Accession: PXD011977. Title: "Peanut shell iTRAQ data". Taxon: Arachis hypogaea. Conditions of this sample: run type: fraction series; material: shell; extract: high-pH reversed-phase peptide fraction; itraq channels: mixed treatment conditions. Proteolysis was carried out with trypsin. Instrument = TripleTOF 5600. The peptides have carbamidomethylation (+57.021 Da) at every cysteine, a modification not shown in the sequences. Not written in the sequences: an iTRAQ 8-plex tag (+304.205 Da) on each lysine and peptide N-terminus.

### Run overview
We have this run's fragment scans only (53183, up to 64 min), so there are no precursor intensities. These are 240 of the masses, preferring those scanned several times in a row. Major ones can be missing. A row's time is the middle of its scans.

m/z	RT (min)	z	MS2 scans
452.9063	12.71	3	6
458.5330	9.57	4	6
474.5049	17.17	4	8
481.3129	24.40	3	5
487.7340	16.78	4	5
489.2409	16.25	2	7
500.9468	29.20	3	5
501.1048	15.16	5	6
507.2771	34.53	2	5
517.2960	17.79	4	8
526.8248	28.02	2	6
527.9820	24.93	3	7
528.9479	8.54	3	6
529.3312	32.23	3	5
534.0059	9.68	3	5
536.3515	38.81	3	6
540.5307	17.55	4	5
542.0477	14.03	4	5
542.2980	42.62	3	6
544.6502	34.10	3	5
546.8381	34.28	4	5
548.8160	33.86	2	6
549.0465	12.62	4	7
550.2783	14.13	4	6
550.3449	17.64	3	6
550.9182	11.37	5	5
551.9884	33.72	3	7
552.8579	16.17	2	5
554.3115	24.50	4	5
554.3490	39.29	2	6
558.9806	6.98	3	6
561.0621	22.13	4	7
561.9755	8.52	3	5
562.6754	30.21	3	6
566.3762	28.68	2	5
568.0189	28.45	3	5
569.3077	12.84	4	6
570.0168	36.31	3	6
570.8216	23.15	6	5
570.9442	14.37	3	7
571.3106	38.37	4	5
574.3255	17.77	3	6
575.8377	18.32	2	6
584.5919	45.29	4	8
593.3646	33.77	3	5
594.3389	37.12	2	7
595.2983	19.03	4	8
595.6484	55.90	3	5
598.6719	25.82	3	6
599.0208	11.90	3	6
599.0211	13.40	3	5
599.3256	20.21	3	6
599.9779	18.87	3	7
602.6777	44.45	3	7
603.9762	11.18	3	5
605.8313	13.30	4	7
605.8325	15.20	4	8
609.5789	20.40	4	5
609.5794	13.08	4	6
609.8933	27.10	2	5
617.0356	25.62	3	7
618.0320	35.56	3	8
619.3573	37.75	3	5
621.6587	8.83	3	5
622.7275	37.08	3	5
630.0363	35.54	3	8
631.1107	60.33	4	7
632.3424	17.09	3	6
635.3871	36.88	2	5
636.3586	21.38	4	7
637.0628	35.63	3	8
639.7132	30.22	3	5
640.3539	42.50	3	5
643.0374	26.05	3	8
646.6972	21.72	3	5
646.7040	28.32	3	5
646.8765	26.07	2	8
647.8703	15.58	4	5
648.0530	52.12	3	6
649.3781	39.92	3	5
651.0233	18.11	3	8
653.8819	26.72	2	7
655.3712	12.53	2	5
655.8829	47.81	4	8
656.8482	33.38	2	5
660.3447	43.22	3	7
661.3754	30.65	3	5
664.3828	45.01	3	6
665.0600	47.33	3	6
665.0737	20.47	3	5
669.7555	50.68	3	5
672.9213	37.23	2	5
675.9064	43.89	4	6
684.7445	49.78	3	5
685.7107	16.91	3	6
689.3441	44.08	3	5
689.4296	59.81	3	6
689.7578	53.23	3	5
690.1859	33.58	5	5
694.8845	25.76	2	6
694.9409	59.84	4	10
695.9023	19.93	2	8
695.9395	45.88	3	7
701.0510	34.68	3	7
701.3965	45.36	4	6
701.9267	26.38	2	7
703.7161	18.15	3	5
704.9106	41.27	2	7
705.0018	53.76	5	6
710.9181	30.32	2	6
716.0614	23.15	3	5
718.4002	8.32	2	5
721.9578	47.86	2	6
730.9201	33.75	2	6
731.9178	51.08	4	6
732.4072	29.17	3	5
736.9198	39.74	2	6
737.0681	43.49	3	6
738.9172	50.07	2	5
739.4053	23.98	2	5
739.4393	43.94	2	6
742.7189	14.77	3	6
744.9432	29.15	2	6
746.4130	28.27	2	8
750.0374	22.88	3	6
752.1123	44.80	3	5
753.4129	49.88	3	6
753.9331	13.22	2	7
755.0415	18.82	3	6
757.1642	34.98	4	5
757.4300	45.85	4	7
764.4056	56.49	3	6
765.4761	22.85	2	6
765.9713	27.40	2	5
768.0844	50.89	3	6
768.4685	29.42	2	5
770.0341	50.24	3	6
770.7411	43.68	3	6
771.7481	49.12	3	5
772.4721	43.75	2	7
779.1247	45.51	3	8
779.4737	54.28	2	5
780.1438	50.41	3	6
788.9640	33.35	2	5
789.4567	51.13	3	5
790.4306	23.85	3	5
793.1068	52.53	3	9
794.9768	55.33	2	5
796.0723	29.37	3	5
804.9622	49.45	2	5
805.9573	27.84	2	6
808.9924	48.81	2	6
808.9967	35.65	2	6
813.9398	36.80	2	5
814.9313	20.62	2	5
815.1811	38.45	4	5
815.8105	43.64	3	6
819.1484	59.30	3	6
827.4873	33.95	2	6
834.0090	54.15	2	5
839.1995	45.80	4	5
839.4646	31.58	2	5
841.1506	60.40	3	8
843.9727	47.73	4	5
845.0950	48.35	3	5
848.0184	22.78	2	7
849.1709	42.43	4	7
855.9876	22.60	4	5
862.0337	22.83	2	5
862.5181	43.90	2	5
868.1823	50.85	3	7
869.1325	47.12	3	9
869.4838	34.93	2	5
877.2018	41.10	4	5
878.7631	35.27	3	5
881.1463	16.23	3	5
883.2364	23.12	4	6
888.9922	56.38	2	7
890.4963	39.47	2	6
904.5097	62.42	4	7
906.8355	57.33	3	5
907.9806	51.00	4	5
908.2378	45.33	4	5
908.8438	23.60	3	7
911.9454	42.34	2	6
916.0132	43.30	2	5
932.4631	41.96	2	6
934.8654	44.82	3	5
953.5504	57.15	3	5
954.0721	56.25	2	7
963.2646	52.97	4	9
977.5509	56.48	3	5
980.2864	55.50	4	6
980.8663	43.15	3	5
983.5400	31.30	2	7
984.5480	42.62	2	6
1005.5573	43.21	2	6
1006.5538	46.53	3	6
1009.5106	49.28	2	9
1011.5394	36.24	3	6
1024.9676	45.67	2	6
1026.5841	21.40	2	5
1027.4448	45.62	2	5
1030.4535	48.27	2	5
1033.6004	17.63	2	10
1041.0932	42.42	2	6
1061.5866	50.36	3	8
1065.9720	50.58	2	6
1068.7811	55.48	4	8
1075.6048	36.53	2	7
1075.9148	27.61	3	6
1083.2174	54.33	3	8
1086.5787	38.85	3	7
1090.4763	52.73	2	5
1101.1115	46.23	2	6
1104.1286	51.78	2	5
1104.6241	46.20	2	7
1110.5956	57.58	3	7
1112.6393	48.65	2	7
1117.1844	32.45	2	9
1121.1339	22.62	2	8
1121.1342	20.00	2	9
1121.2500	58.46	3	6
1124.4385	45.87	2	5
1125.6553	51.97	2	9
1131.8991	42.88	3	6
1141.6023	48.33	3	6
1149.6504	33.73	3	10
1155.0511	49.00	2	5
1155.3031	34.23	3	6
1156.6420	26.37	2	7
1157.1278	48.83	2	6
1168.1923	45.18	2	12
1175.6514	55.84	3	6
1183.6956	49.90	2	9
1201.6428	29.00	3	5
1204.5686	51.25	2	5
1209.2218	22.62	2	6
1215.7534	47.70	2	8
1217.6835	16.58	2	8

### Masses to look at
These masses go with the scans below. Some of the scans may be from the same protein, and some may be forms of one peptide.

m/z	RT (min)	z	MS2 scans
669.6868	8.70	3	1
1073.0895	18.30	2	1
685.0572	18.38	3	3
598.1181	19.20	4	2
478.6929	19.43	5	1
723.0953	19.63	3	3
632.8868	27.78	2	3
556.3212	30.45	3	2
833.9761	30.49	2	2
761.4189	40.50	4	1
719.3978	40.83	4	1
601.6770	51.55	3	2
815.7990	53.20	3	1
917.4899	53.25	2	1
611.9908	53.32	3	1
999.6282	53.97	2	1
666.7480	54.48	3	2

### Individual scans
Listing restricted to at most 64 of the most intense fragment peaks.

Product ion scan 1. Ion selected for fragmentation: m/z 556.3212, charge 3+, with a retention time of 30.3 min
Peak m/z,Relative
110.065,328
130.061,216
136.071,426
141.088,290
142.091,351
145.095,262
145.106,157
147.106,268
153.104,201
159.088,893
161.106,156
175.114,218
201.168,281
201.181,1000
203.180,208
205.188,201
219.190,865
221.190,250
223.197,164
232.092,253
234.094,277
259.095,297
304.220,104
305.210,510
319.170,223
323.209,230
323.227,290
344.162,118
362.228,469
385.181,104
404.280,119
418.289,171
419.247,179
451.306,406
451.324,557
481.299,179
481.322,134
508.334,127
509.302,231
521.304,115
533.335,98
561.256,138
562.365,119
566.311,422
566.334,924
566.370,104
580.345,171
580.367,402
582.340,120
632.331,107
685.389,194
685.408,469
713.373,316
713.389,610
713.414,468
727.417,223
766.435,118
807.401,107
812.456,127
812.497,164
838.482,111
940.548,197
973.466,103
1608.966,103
Peak assignments:
- 305.210: intact tag
- 362.228: b1
- 419.247: y4-H2O++
- 451.324: y1
- 481.299: a2
- 509.302: b2
- 566.334: b3
- 580.367: y2
- 713.389: b4
- 727.417: y3
- 812.456: b5
Candidate peptides:
- GFGFVQFEK	99%
From: Polyadenylate-binding protein (Ahy_A08g037932, A0A445BS64)

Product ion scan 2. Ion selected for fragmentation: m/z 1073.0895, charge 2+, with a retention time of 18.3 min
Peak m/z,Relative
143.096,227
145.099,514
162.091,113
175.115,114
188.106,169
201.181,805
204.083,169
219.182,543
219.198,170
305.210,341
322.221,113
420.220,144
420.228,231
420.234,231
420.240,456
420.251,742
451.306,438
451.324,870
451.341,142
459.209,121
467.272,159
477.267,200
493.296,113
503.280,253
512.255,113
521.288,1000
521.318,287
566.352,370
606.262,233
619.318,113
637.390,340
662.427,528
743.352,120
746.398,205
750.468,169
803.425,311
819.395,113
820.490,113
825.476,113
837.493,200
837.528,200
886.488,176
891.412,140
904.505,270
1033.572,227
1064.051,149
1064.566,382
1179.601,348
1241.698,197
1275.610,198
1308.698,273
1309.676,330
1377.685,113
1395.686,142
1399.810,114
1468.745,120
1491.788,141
Peak assignments:
- 420.240: b1
- 451.324: y1
- 493.296: a2
- 503.280: b2-H2O
- 521.288: b2
- 566.352: y2
- 637.390: y3
- 746.398: b4
- 750.468: y4
- 803.425: b5
- 820.490: y5-NH3
- 837.493: y5
- 1064.051: prec-H2O++
- 1064.566: prec-NH3++
- 1179.601: b8
- 1241.698: y8
- 1377.685: b10-H2O
- 1395.686: b10
Candidate peptides:
- DTPQGTQFESLADK	99%
From: Seed biotin-containing protein SBP65 (Ahy_B08g093365, A0A444Y5Y0)

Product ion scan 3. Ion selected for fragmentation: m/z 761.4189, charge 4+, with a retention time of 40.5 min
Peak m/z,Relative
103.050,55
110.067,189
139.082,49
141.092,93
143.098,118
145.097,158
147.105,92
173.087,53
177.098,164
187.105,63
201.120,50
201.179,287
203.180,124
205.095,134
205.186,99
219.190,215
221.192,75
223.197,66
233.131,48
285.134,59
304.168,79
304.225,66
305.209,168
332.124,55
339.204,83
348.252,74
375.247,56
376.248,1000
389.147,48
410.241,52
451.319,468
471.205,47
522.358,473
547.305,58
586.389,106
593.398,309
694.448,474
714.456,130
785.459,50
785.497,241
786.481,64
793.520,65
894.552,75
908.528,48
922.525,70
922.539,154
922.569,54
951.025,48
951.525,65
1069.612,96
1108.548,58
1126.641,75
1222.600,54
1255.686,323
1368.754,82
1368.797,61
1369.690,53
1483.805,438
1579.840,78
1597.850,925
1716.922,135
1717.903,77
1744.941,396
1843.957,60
Peak assignments:
- 304.168: internal FVG
- 339.204: y4-NH3++
- 348.252: a1
- 376.248: b1
- 410.241: internal PIQA
- 451.319: y1
- 471.205: internal HFGE
- 522.358: y2
- 547.305: internal PIQAH
- 586.389: b3
- 593.398: y3
- 694.448: y4
- 714.456: b4
- 785.497: b5
- 793.520: y5
- 894.552: a6
- 908.528: y6
- 922.539: b6
- 1069.612: b7
- 1126.641: b8
- 1255.686: b9
- 1368.754: b10
- 1483.805: b11
- 1579.840: b12-H2O
- 1597.850: b12
- 1716.922: a13
- 1744.941: b13
- 1843.957: b14
Candidate peptides:
- APIQAHFGELDNFVGFSDVTAAK	99%
From: Dienelactone hydrolase domain-containing protein (Ahy_B03g067178, A0A445A5Z7)

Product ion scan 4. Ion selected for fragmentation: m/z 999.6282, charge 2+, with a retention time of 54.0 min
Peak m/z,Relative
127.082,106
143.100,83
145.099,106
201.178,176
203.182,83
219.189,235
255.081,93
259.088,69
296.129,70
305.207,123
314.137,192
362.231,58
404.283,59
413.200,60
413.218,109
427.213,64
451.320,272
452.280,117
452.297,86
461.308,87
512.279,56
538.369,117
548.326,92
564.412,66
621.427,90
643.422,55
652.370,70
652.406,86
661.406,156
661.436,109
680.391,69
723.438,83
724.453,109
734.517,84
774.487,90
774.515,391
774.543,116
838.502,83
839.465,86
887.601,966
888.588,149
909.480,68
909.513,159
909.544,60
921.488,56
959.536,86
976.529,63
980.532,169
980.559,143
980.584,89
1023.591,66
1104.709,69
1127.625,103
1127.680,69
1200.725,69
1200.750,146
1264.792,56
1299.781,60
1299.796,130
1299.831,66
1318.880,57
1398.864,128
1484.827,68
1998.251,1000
Peak assignments:
- 451.320: y1
- 452.280: b1
- 564.412: y2
- 621.427: y3
- 652.406: a3
- 680.391: b3
- 724.453: y10++
- 734.517: y4
- 1023.591: b6
- 1104.709: y7
- 1200.750: y8-NH3
Candidate peptides:
- FVETIELQIGLK	90%
From: 60S ribosomal protein L10a (Ahy_A02g007146, A0A445EBM0)

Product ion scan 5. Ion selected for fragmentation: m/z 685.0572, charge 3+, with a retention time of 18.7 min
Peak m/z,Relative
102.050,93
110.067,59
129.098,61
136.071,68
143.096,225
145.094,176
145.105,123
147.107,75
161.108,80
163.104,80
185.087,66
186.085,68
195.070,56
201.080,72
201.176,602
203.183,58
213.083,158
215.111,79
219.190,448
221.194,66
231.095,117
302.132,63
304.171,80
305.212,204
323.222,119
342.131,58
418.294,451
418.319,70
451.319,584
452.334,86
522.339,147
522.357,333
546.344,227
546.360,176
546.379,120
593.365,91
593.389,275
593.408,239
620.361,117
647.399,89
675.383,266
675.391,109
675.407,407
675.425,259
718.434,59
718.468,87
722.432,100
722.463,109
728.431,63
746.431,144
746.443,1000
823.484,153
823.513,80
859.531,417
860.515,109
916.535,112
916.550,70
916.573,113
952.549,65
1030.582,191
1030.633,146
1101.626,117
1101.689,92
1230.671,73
Peak assignments:
- 186.085: internal GGA
- 305.212: intact tag
- 418.294: b1
- 451.319: y1
- 522.357: y2
- 546.360: b2
- 593.389: y3
- 647.399: a3
- 675.391: b3
- 722.432: y4
- 728.431: b4-H2O
- 746.431: b4
- 823.484: y5
- 859.531: b5
- 916.535: b6
- 1030.582: b8
- 1101.626: b9
- 1230.671: b10
Candidate peptides:
- LQEAIGGGAETEAAK	99%
From: Seed biotin-containing protein SBP65 (Ahy_B08g093365, A0A444Y5Y0)

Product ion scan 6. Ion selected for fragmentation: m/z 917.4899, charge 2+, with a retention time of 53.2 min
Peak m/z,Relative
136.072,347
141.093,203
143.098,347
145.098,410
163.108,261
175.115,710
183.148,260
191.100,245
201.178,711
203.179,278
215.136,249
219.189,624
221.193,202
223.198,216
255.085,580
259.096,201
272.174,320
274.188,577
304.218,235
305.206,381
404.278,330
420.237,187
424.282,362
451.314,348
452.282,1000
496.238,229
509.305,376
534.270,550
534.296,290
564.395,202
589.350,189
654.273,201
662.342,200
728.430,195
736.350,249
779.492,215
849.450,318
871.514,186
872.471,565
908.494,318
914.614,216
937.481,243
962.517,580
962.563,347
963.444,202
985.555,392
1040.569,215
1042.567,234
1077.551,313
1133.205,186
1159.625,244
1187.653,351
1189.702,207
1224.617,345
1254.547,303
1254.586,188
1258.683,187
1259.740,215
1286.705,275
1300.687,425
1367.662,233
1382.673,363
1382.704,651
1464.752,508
Peak assignments:
- 175.115: y1
- 274.188: y2
- 424.282: a1
- 452.282: b1
- 509.305: b2
- 534.270: y4
- 1300.687: b9
- 1382.673: y12
Candidate peptides:
- FGTFDILSDMEVR	90%
From: Thioredoxin domain-containing protein (Ahy_B03g063225, A0A444ZWJ4)

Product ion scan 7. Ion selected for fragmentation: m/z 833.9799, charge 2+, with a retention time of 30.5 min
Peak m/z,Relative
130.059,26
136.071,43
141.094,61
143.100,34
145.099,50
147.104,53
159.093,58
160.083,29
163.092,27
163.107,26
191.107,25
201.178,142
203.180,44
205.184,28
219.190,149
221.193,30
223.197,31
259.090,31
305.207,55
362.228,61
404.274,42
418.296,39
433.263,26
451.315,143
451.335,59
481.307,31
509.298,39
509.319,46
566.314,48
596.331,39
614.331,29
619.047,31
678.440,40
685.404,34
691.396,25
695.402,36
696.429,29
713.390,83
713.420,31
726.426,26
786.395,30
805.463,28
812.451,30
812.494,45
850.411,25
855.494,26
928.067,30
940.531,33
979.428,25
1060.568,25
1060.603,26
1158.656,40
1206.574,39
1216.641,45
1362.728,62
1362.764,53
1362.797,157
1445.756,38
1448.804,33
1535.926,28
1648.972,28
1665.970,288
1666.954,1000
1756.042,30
Same neutral mass as scan 1, at another charge and at about the same time. The peaks in common include that scan's b1, b2, b4, b5 and y1.
Peak assignments:
- 362.228: b1
- 451.315: y1
- 481.307: a2
- 509.298: b2
- 566.314: b3
- 713.390: b4
- 812.451: b5
- 855.494: y4
- 940.531: b6
- 1158.656: y7
- 1216.641: b8
Candidate peptides:
- GFGFVQFEK	90%
From: Polyadenylate-binding protein (Ahy_A08g037932, A0A445BS64)

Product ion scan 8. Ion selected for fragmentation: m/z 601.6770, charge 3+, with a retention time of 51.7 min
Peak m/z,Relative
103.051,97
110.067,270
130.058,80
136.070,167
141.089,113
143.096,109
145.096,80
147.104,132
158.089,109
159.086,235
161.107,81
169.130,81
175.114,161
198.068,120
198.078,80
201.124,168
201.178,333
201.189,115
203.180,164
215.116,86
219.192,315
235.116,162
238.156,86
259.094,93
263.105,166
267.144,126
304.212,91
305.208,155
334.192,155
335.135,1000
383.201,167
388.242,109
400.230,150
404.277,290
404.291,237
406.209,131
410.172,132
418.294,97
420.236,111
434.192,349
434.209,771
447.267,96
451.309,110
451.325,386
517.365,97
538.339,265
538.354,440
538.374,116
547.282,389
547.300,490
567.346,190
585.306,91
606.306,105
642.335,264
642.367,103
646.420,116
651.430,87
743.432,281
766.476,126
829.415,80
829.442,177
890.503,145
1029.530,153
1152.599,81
Peak assignments:
- 418.294: b1
- 451.325: y1
- 538.354: y2
- 651.430: y3
- 743.432: b4-H2O
- 766.476: y4
- 890.503: b5
- 1152.599: b7
Candidate peptides:
- IPVM[Oxidation]EFDISK	90%
From: Flap endonuclease 1 (DS421_19g650120, A0A6B9VA63)

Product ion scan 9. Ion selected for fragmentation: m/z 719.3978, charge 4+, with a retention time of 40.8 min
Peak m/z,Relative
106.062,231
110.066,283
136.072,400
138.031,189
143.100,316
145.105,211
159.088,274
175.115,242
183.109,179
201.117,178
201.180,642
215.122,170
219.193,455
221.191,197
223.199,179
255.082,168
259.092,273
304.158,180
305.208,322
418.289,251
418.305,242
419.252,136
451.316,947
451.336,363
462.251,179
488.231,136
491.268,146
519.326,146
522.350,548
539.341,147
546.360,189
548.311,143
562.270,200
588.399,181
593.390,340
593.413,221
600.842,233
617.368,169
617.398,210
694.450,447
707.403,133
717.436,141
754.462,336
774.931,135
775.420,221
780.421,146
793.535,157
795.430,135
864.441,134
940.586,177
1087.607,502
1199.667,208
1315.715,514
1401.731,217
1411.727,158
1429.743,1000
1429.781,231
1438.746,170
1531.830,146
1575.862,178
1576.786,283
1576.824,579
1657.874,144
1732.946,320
Against scan 3, the neutral mass is about 168.08 Da lighter. Recurring here: scan 3's y1, y2, y3 and y4. Moved by the same mass: scan 3's b4 to 546.360 (b2 here), b5 to 617.398 (b3 here), b6 to 754.462 (b4 here), b9 to 1087.607 (b7 here), b11 to 1315.715 (b9 here).
Peak assignments:
- 418.289: b1
- 451.316: y1
- 522.350: y2
- 546.360: b2
- 593.390: y3
- 600.842: b8++
- 617.398: b3
- 694.450: y4
- 754.462: b4
- 780.421: y12++
- 1087.607: b7
- 1199.667: y9
- 1315.715: b9
- 1411.727: b10-H2O
- 1429.743: b10
- 1576.824: b11
- 1657.874: b12-H2O
Candidate peptides:
- IQAHFGELDNFVGFSDVTAAK	99%
From: Dienelactone hydrolase domain-containing protein (Ahy_B03g067178, A0A445A5Z7)

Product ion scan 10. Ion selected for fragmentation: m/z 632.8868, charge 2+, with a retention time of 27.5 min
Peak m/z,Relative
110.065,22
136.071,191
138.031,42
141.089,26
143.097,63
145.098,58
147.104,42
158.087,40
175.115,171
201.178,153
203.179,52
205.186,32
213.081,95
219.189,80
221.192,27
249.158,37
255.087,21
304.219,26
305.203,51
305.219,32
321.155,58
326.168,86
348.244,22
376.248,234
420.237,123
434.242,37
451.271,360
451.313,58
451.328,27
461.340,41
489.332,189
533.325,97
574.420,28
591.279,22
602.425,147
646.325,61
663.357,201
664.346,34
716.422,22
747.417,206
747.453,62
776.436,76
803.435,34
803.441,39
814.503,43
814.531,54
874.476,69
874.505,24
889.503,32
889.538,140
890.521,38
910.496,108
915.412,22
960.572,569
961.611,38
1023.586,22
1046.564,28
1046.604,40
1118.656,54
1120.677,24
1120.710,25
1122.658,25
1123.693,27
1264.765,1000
Peak assignments:
- 321.155: y2-NH3
- 376.248: b1
- 434.242: y3-NH3
- 451.271: y3
- 461.340: a2
- 489.332: b2
- 574.420: a3
- 602.425: b3
- 646.325: y5-NH3
- 663.357: y5
- 776.436: y6
- 814.503: b5
- 889.503: y7
- 1264.765: prec
Candidate peptides:
- ALIPDLYR	98%
From: Dienelactone hydrolase domain-containing protein (Ahy_B03g067178, A0A445A5Z7)

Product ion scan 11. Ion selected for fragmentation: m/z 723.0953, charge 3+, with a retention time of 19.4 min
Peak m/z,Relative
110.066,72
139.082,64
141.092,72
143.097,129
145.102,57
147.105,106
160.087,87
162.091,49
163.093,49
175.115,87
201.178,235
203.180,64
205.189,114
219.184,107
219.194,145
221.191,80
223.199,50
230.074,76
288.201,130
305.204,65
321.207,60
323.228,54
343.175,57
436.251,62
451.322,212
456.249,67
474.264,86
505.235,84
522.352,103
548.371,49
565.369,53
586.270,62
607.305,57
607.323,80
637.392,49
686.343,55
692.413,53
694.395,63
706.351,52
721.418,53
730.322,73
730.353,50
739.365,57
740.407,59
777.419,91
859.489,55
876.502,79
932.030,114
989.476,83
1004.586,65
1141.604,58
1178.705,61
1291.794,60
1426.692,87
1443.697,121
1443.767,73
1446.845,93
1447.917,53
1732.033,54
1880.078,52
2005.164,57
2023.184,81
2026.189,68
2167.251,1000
Peak assignments:
- 288.201: y2
- 436.251: b1
- 456.249: y4-H2O
- 474.264: y4
- 607.323: b3
- 637.392: y9-H2O++
- 777.419: b5
- 876.502: b6
- 932.030: b13-NH3++
- 1732.033: y14
- 1880.078: b13
- 2167.251: prec
Candidate peptides:
- MGNIGVITGNKGEIR	90%
From: Peroxidase (Ahy_A04g020871, A0A445DIR8)

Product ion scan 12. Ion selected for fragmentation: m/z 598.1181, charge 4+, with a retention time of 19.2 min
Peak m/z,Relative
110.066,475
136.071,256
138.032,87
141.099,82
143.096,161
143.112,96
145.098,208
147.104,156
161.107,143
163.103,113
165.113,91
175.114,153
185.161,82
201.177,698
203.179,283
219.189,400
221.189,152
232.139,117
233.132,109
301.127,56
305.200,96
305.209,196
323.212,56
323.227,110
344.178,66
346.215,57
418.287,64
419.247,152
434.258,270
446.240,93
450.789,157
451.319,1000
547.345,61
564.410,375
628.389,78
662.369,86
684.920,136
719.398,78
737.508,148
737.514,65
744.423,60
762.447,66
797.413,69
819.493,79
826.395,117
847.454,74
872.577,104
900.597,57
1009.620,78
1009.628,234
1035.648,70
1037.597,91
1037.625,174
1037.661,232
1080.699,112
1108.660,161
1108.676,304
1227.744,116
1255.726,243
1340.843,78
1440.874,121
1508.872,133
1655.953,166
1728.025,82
Peak assignments:
- 419.247: b5+++
- 450.789: b2++
- 451.319: y1
- 564.410: y2
- 684.920: b6++
- 737.514: b1
- 872.577: a2
- 1009.628: a3
- 1037.625: b3
- 1108.676: b4
- 1227.744: a5
- 1255.726: b5
- 1508.872: b8-H2O
- 1655.953: b9
Candidate peptides:
- KYHAFLASEAVIK	99%
From: 60S ribosomal protein L10a (Ahy_A02g007146, A0A445EBM0)

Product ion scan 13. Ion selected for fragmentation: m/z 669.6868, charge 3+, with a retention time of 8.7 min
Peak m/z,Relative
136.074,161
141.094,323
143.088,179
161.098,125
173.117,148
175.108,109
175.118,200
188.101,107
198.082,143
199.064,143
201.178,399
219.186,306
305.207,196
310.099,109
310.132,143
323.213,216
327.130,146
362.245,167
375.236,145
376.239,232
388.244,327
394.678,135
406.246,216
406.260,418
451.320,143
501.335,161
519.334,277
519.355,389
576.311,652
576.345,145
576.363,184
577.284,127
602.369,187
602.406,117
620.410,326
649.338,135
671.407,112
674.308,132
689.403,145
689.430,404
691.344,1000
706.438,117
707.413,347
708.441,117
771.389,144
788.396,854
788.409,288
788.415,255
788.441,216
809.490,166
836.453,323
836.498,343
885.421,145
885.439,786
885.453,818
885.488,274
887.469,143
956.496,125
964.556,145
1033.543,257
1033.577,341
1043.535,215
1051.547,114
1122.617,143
Peak assignments:
- 175.118: y1
- 375.236: y3
- 406.260: b1
- 501.335: b2-H2O
- 519.334: b2
- 576.311: y5
- 577.284: y11-H2O++
- 674.308: y6-NH3
- 689.403: b4-H2O
- 691.344: y6
- 707.413: b4
- 788.396: y7
- 836.453: b5
- 885.439: y8
- 956.496: y9
- 1033.543: b7-H2O
- 1051.547: b7
Candidate peptides:
- TITSEQSAPPN[Deamidated]SNSIR	75%
- TITSEQSAPPNSN[Deamidated]SIR	25%
From: Peroxidase (Ahy_A04g020871, A0A445DIR8)

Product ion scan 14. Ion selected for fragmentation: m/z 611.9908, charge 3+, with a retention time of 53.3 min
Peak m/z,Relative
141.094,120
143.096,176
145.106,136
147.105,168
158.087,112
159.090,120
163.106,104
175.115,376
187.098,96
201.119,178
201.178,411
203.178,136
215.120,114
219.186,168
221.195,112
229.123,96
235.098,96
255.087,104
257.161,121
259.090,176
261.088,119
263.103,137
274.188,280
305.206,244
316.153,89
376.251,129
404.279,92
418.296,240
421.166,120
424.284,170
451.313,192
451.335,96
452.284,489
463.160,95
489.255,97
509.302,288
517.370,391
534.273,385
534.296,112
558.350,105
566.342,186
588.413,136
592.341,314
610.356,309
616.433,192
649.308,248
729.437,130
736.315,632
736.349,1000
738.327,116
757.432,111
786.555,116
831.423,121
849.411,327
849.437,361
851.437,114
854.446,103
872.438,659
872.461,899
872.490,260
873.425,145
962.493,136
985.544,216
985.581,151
The same neutral mass as scan 6, at another charge and at about the same time. Recurring here: that scan's b1, b2, y1, y2 and y4.
Peak assignments:
- 175.115: y1
- 257.161: y2-NH3
- 274.188: y2
- 316.153: y5-H2O++
- 424.284: a1
- 452.284: b1
- 509.302: b2
- 534.273: y4
- 592.341: b3-H2O
- 610.356: b3
- 649.308: y5
- 736.315: y6
- 757.432: b4
- 849.411: y7
- 854.446: b5-H2O
- 872.438: b5
- 962.493: y8
- 985.544: b6
Candidate peptides:
- FGTFDILSDMEVR	99%
From: Thioredoxin domain-containing protein (Ahy_B03g063225, A0A444ZWJ4)

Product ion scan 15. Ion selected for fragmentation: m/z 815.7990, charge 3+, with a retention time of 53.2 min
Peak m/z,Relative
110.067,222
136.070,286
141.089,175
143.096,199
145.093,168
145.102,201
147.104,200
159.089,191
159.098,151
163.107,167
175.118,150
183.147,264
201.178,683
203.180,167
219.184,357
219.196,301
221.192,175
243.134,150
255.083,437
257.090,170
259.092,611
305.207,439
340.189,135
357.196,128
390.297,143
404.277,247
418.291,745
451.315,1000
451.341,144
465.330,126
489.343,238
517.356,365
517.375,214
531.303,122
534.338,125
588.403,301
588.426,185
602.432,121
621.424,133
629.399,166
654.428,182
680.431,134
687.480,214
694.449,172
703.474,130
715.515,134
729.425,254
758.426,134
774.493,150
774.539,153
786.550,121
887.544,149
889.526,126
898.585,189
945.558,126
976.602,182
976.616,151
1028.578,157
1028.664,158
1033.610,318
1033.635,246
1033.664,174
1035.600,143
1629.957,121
Peak assignments:
- 390.297: a1
- 418.291: b1
- 451.315: y1
- 489.343: b2
- 588.403: b3
- 687.480: b4
- 774.493: b5
- 887.544: b6-H2O
- 1033.610: b8
Candidate peptides:
- LAVVSMAGLAAEGLEYDK	90%
From: Uncharacterized protein (Ahy_B03g063492, A0A444ZXB3)

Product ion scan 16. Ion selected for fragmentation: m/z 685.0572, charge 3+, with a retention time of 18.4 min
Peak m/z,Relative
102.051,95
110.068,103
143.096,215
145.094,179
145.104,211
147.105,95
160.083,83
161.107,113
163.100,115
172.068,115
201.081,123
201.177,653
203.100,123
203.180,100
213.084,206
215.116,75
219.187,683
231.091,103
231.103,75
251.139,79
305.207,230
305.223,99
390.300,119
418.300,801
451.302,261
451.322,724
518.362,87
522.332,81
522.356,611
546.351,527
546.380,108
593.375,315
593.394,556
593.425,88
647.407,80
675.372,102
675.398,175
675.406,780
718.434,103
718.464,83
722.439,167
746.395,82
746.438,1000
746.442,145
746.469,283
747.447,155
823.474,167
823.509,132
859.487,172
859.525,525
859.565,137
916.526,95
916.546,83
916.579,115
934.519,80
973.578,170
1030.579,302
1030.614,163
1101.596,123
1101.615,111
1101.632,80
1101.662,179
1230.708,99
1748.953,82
The same precursor as scan 5 and at about the same time. The peaks in common include that scan's b6, b8, b9, y1, y2, y3, y4 and y5.
Peak assignments:
- 390.300: a1
- 418.300: b1
- 451.322: y1
- 518.362: a2
- 522.356: y2
- 546.351: b2
- 593.394: y3
- 647.407: a3
- 675.398: b3
- 722.439: y4
- 746.438: b4
- 747.447: b4 iso1
- 823.474: y5
- 859.525: b5
- 916.546: b6
- 934.519: y6-H2O
- 973.578: b7
- 1030.579: b8
- 1101.615: b9
Candidate peptides:
- LQEAIGGGAETEAAK	99%
From: Seed biotin-containing protein SBP65 (Ahy_B08g093365, A0A444Y5Y0)

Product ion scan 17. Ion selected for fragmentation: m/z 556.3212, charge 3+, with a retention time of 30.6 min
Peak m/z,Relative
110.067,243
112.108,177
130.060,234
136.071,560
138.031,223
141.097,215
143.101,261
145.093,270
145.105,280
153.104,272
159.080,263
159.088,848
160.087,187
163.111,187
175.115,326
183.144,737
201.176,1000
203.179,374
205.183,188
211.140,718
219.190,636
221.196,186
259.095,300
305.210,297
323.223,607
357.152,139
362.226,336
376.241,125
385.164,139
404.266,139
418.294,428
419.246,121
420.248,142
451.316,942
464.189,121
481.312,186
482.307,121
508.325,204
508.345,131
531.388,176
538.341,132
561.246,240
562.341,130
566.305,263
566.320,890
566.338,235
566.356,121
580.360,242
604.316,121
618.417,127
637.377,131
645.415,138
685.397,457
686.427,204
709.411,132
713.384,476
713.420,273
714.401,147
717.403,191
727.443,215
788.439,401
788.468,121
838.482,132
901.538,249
Same precursor as scan 1 and at about the same time. Recurring here: scan 1's b3, b4, y1 and y2.
Peak assignments:
- 305.210: intact tag
- 419.246: y4-H2O++
- 451.316: y1
- 481.312: a2
- 562.341: y2-H2O
- 566.320: b3
- 580.360: y2
- 685.397: a4
- 709.411: y3-H2O
- 713.384: b4
- 727.443: y3
Candidate peptides:
- GFGFVQFEK	95%
From: Polyadenylate-binding protein (Ahy_A08g037932, A0A445BS64)

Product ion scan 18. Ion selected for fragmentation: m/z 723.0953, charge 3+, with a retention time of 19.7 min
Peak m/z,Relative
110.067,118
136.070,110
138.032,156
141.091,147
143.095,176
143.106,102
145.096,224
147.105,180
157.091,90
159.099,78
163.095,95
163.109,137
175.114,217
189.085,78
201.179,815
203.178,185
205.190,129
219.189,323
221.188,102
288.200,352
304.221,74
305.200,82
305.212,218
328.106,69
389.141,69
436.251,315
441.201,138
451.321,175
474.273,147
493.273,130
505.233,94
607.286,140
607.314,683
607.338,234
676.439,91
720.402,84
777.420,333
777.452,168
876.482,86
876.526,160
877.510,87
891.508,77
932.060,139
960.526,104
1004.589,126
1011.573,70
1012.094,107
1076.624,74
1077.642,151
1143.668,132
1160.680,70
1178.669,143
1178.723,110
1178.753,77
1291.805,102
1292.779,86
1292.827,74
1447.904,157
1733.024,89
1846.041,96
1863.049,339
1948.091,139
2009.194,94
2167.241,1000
The same precursor as scan 11 and at about the same time. Recurring here: that scan's b1, b3, b5, b6, y2 and y4.
Peak assignments:
- 288.200: y2
- 305.212: intact tag
- 436.251: b1
- 474.273: y4
- 493.273: b2
- 607.314: b3
- 720.402: b4
- 777.420: b5
- 876.482: b6
- 1077.642: y7
- 1160.680: y8-H2O
- 1178.669: y8
- 1733.024: b12-H2O
- 1863.049: b13-NH3
- 2167.241: prec
Candidate peptides:
- MGNIGVITGNKGEIR	99%
From: Peroxidase (Ahy_A04g020871, A0A445DIR8)

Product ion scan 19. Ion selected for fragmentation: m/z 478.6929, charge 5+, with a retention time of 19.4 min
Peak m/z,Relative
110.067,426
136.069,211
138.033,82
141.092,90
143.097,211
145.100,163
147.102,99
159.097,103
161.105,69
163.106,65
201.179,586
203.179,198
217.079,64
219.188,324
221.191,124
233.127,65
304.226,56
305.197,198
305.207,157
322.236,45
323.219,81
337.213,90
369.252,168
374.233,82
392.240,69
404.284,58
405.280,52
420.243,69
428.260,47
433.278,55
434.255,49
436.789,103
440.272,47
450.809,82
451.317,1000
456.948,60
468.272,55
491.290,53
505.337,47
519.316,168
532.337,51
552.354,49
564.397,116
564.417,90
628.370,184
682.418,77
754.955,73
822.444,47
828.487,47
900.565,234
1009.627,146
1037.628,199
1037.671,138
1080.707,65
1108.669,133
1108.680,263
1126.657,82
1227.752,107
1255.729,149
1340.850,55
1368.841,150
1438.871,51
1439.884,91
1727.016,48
The same neutral mass as scan 12, in a different charge state and at about the same time. The peaks in common include scan 12's b3, b4, b5, y1 and y2.
Peak assignments:
- 451.317: y1
- 456.948: b6+++
- 519.316: b3++
- 564.397: y2
- 628.370: b5++
- 754.955: b8-H2O++
- 828.487: b9++
- 900.565: b2
- 1009.627: a3
- 1037.628: b3
- 1108.669: b4
- 1255.729: b5
- 1368.841: b6
- 1439.884: b7
Candidate peptides:
- KYHAFLASEAVIK	99%
From: 60S ribosomal protein L10a (Ahy_A02g007146, A0A445EBM0)

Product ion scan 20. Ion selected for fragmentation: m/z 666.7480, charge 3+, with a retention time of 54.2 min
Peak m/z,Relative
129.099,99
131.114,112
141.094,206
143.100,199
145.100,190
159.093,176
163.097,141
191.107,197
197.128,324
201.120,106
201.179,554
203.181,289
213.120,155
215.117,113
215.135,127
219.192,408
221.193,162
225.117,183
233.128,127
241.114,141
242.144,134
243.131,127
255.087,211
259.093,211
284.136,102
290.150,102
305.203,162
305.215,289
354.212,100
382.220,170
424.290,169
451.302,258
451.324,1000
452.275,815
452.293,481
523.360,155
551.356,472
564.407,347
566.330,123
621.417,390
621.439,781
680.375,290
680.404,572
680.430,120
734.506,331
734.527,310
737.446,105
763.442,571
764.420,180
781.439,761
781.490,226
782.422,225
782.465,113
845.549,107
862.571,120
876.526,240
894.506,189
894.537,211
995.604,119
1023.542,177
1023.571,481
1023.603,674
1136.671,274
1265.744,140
The same neutral mass as scan 4, in a different charge state and at about the same time. Shared peaks include scan 4's b1, b3, b6, y1, y2, y3 and y4.
Peak assignments:
- 305.215: intact tag
- 424.290: a1
- 451.324: y1
- 452.275: b1
- 523.360: a2
- 551.356: b2
- 564.407: y2
- 621.417: y3
- 680.404: b3
- 734.506: y4
- 763.442: b4-H2O
- 781.439: b4
- 845.549: y5-NH3
- 862.571: y5
- 876.526: b5-H2O
- 894.537: b5
- 1023.571: b6
- 1136.671: b7
Candidate peptides:
- FVETIELQIGLK	99%
From: 60S ribosomal protein L10a (Ahy_A02g007146, A0A445EBM0)

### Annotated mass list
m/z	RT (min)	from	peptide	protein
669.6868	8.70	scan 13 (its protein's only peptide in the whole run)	TITSEQSAPPN[Deamidated]SNSIR (site uncertain)	Peroxidase (A0A445DIR8) (rests on one peptide)
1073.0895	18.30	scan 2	DTPQGTQFESLADK	Seed biotin-containing protein SBP65 (A0A444Y5Y0)
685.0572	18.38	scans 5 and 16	LQEAIGGGAETEAAK	Seed biotin-containing protein SBP65 (A0A444Y5Y0)
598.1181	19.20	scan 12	KYHAFLASEAVIK	60S ribosomal protein L10a (A0A445EBM0)
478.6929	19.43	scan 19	KYHAFLASEAVIK	60S ribosomal protein L10a (A0A445EBM0)
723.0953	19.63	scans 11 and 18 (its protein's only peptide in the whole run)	MGNIGVITGNKGEIR	Peroxidase (A0A445DIR8) (rests on one peptide)
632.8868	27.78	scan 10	ALIPDLYR	Dienelactone hydrolase domain-containing protein (A0A445A5Z7)
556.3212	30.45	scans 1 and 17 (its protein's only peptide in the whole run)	GFGFVQFEK	Polyadenylate-binding protein (A0A445BS64) (rests on one peptide)
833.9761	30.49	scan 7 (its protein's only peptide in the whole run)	GFGFVQFEK	Polyadenylate-binding protein (A0A445BS64) (rests on one peptide)
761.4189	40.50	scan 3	APIQAHFGELDNFVGFSDVTAAK	Dienelactone hydrolase domain-containing protein (A0A445A5Z7)
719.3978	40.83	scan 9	IQAHFGELDNFVGFSDVTAAK	Dienelactone hydrolase domain-containing protein (A0A445A5Z7)
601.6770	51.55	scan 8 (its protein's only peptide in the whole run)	IPVM[Oxidation]EFDISK	Flap endonuclease 1 (A0A6B9VA63) (rests on one peptide)
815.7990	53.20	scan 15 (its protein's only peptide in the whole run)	LAVVSMAGLAAEGLEYDK	Uncharacterized protein (A0A444ZXB3) (rests on one peptide)
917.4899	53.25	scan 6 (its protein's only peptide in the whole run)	FGTFDILSDMEVR	Thioredoxin domain-containing protein (A0A444ZWJ4) (rests on one peptide)
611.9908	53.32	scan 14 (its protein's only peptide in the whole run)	FGTFDILSDMEVR	Thioredoxin domain-containing protein (A0A444ZWJ4) (rests on one peptide)
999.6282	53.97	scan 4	FVETIELQIGLK	60S ribosomal protein L10a (A0A445EBM0)
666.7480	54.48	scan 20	FVETIELQIGLK	60S ribosomal protein L10a (A0A445EBM0)

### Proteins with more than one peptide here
- Scans 2, 5 and 16: 2 peptides of Seed biotin-containing protein SBP65 (Ahy_B08g093365, A0A444Y5Y0). These scans cover residues 48-61 and 150-164 of its 541 residues.
- Scans 3, 9 and 10: 3 peptides of Dienelactone hydrolase domain-containing protein (Ahy_B03g067178, A0A445A5Z7). These scans cover residues 93-100 and 185-207 of its 273 residues.
- Scans 4, 12, 19 and 20: 2 peptides of 60S ribosomal protein L10a (Ahy_A02g007146, A0A445EBM0). These scans cover residues 81-92 and 159-171 of its 646 residues.
- Scans 11, 13 and 18: 2 peptides of Peroxidase (Ahy_A04g020871, A0A445DIR8). These scans cover residues 94-109 and 316-330 of its 358 residues.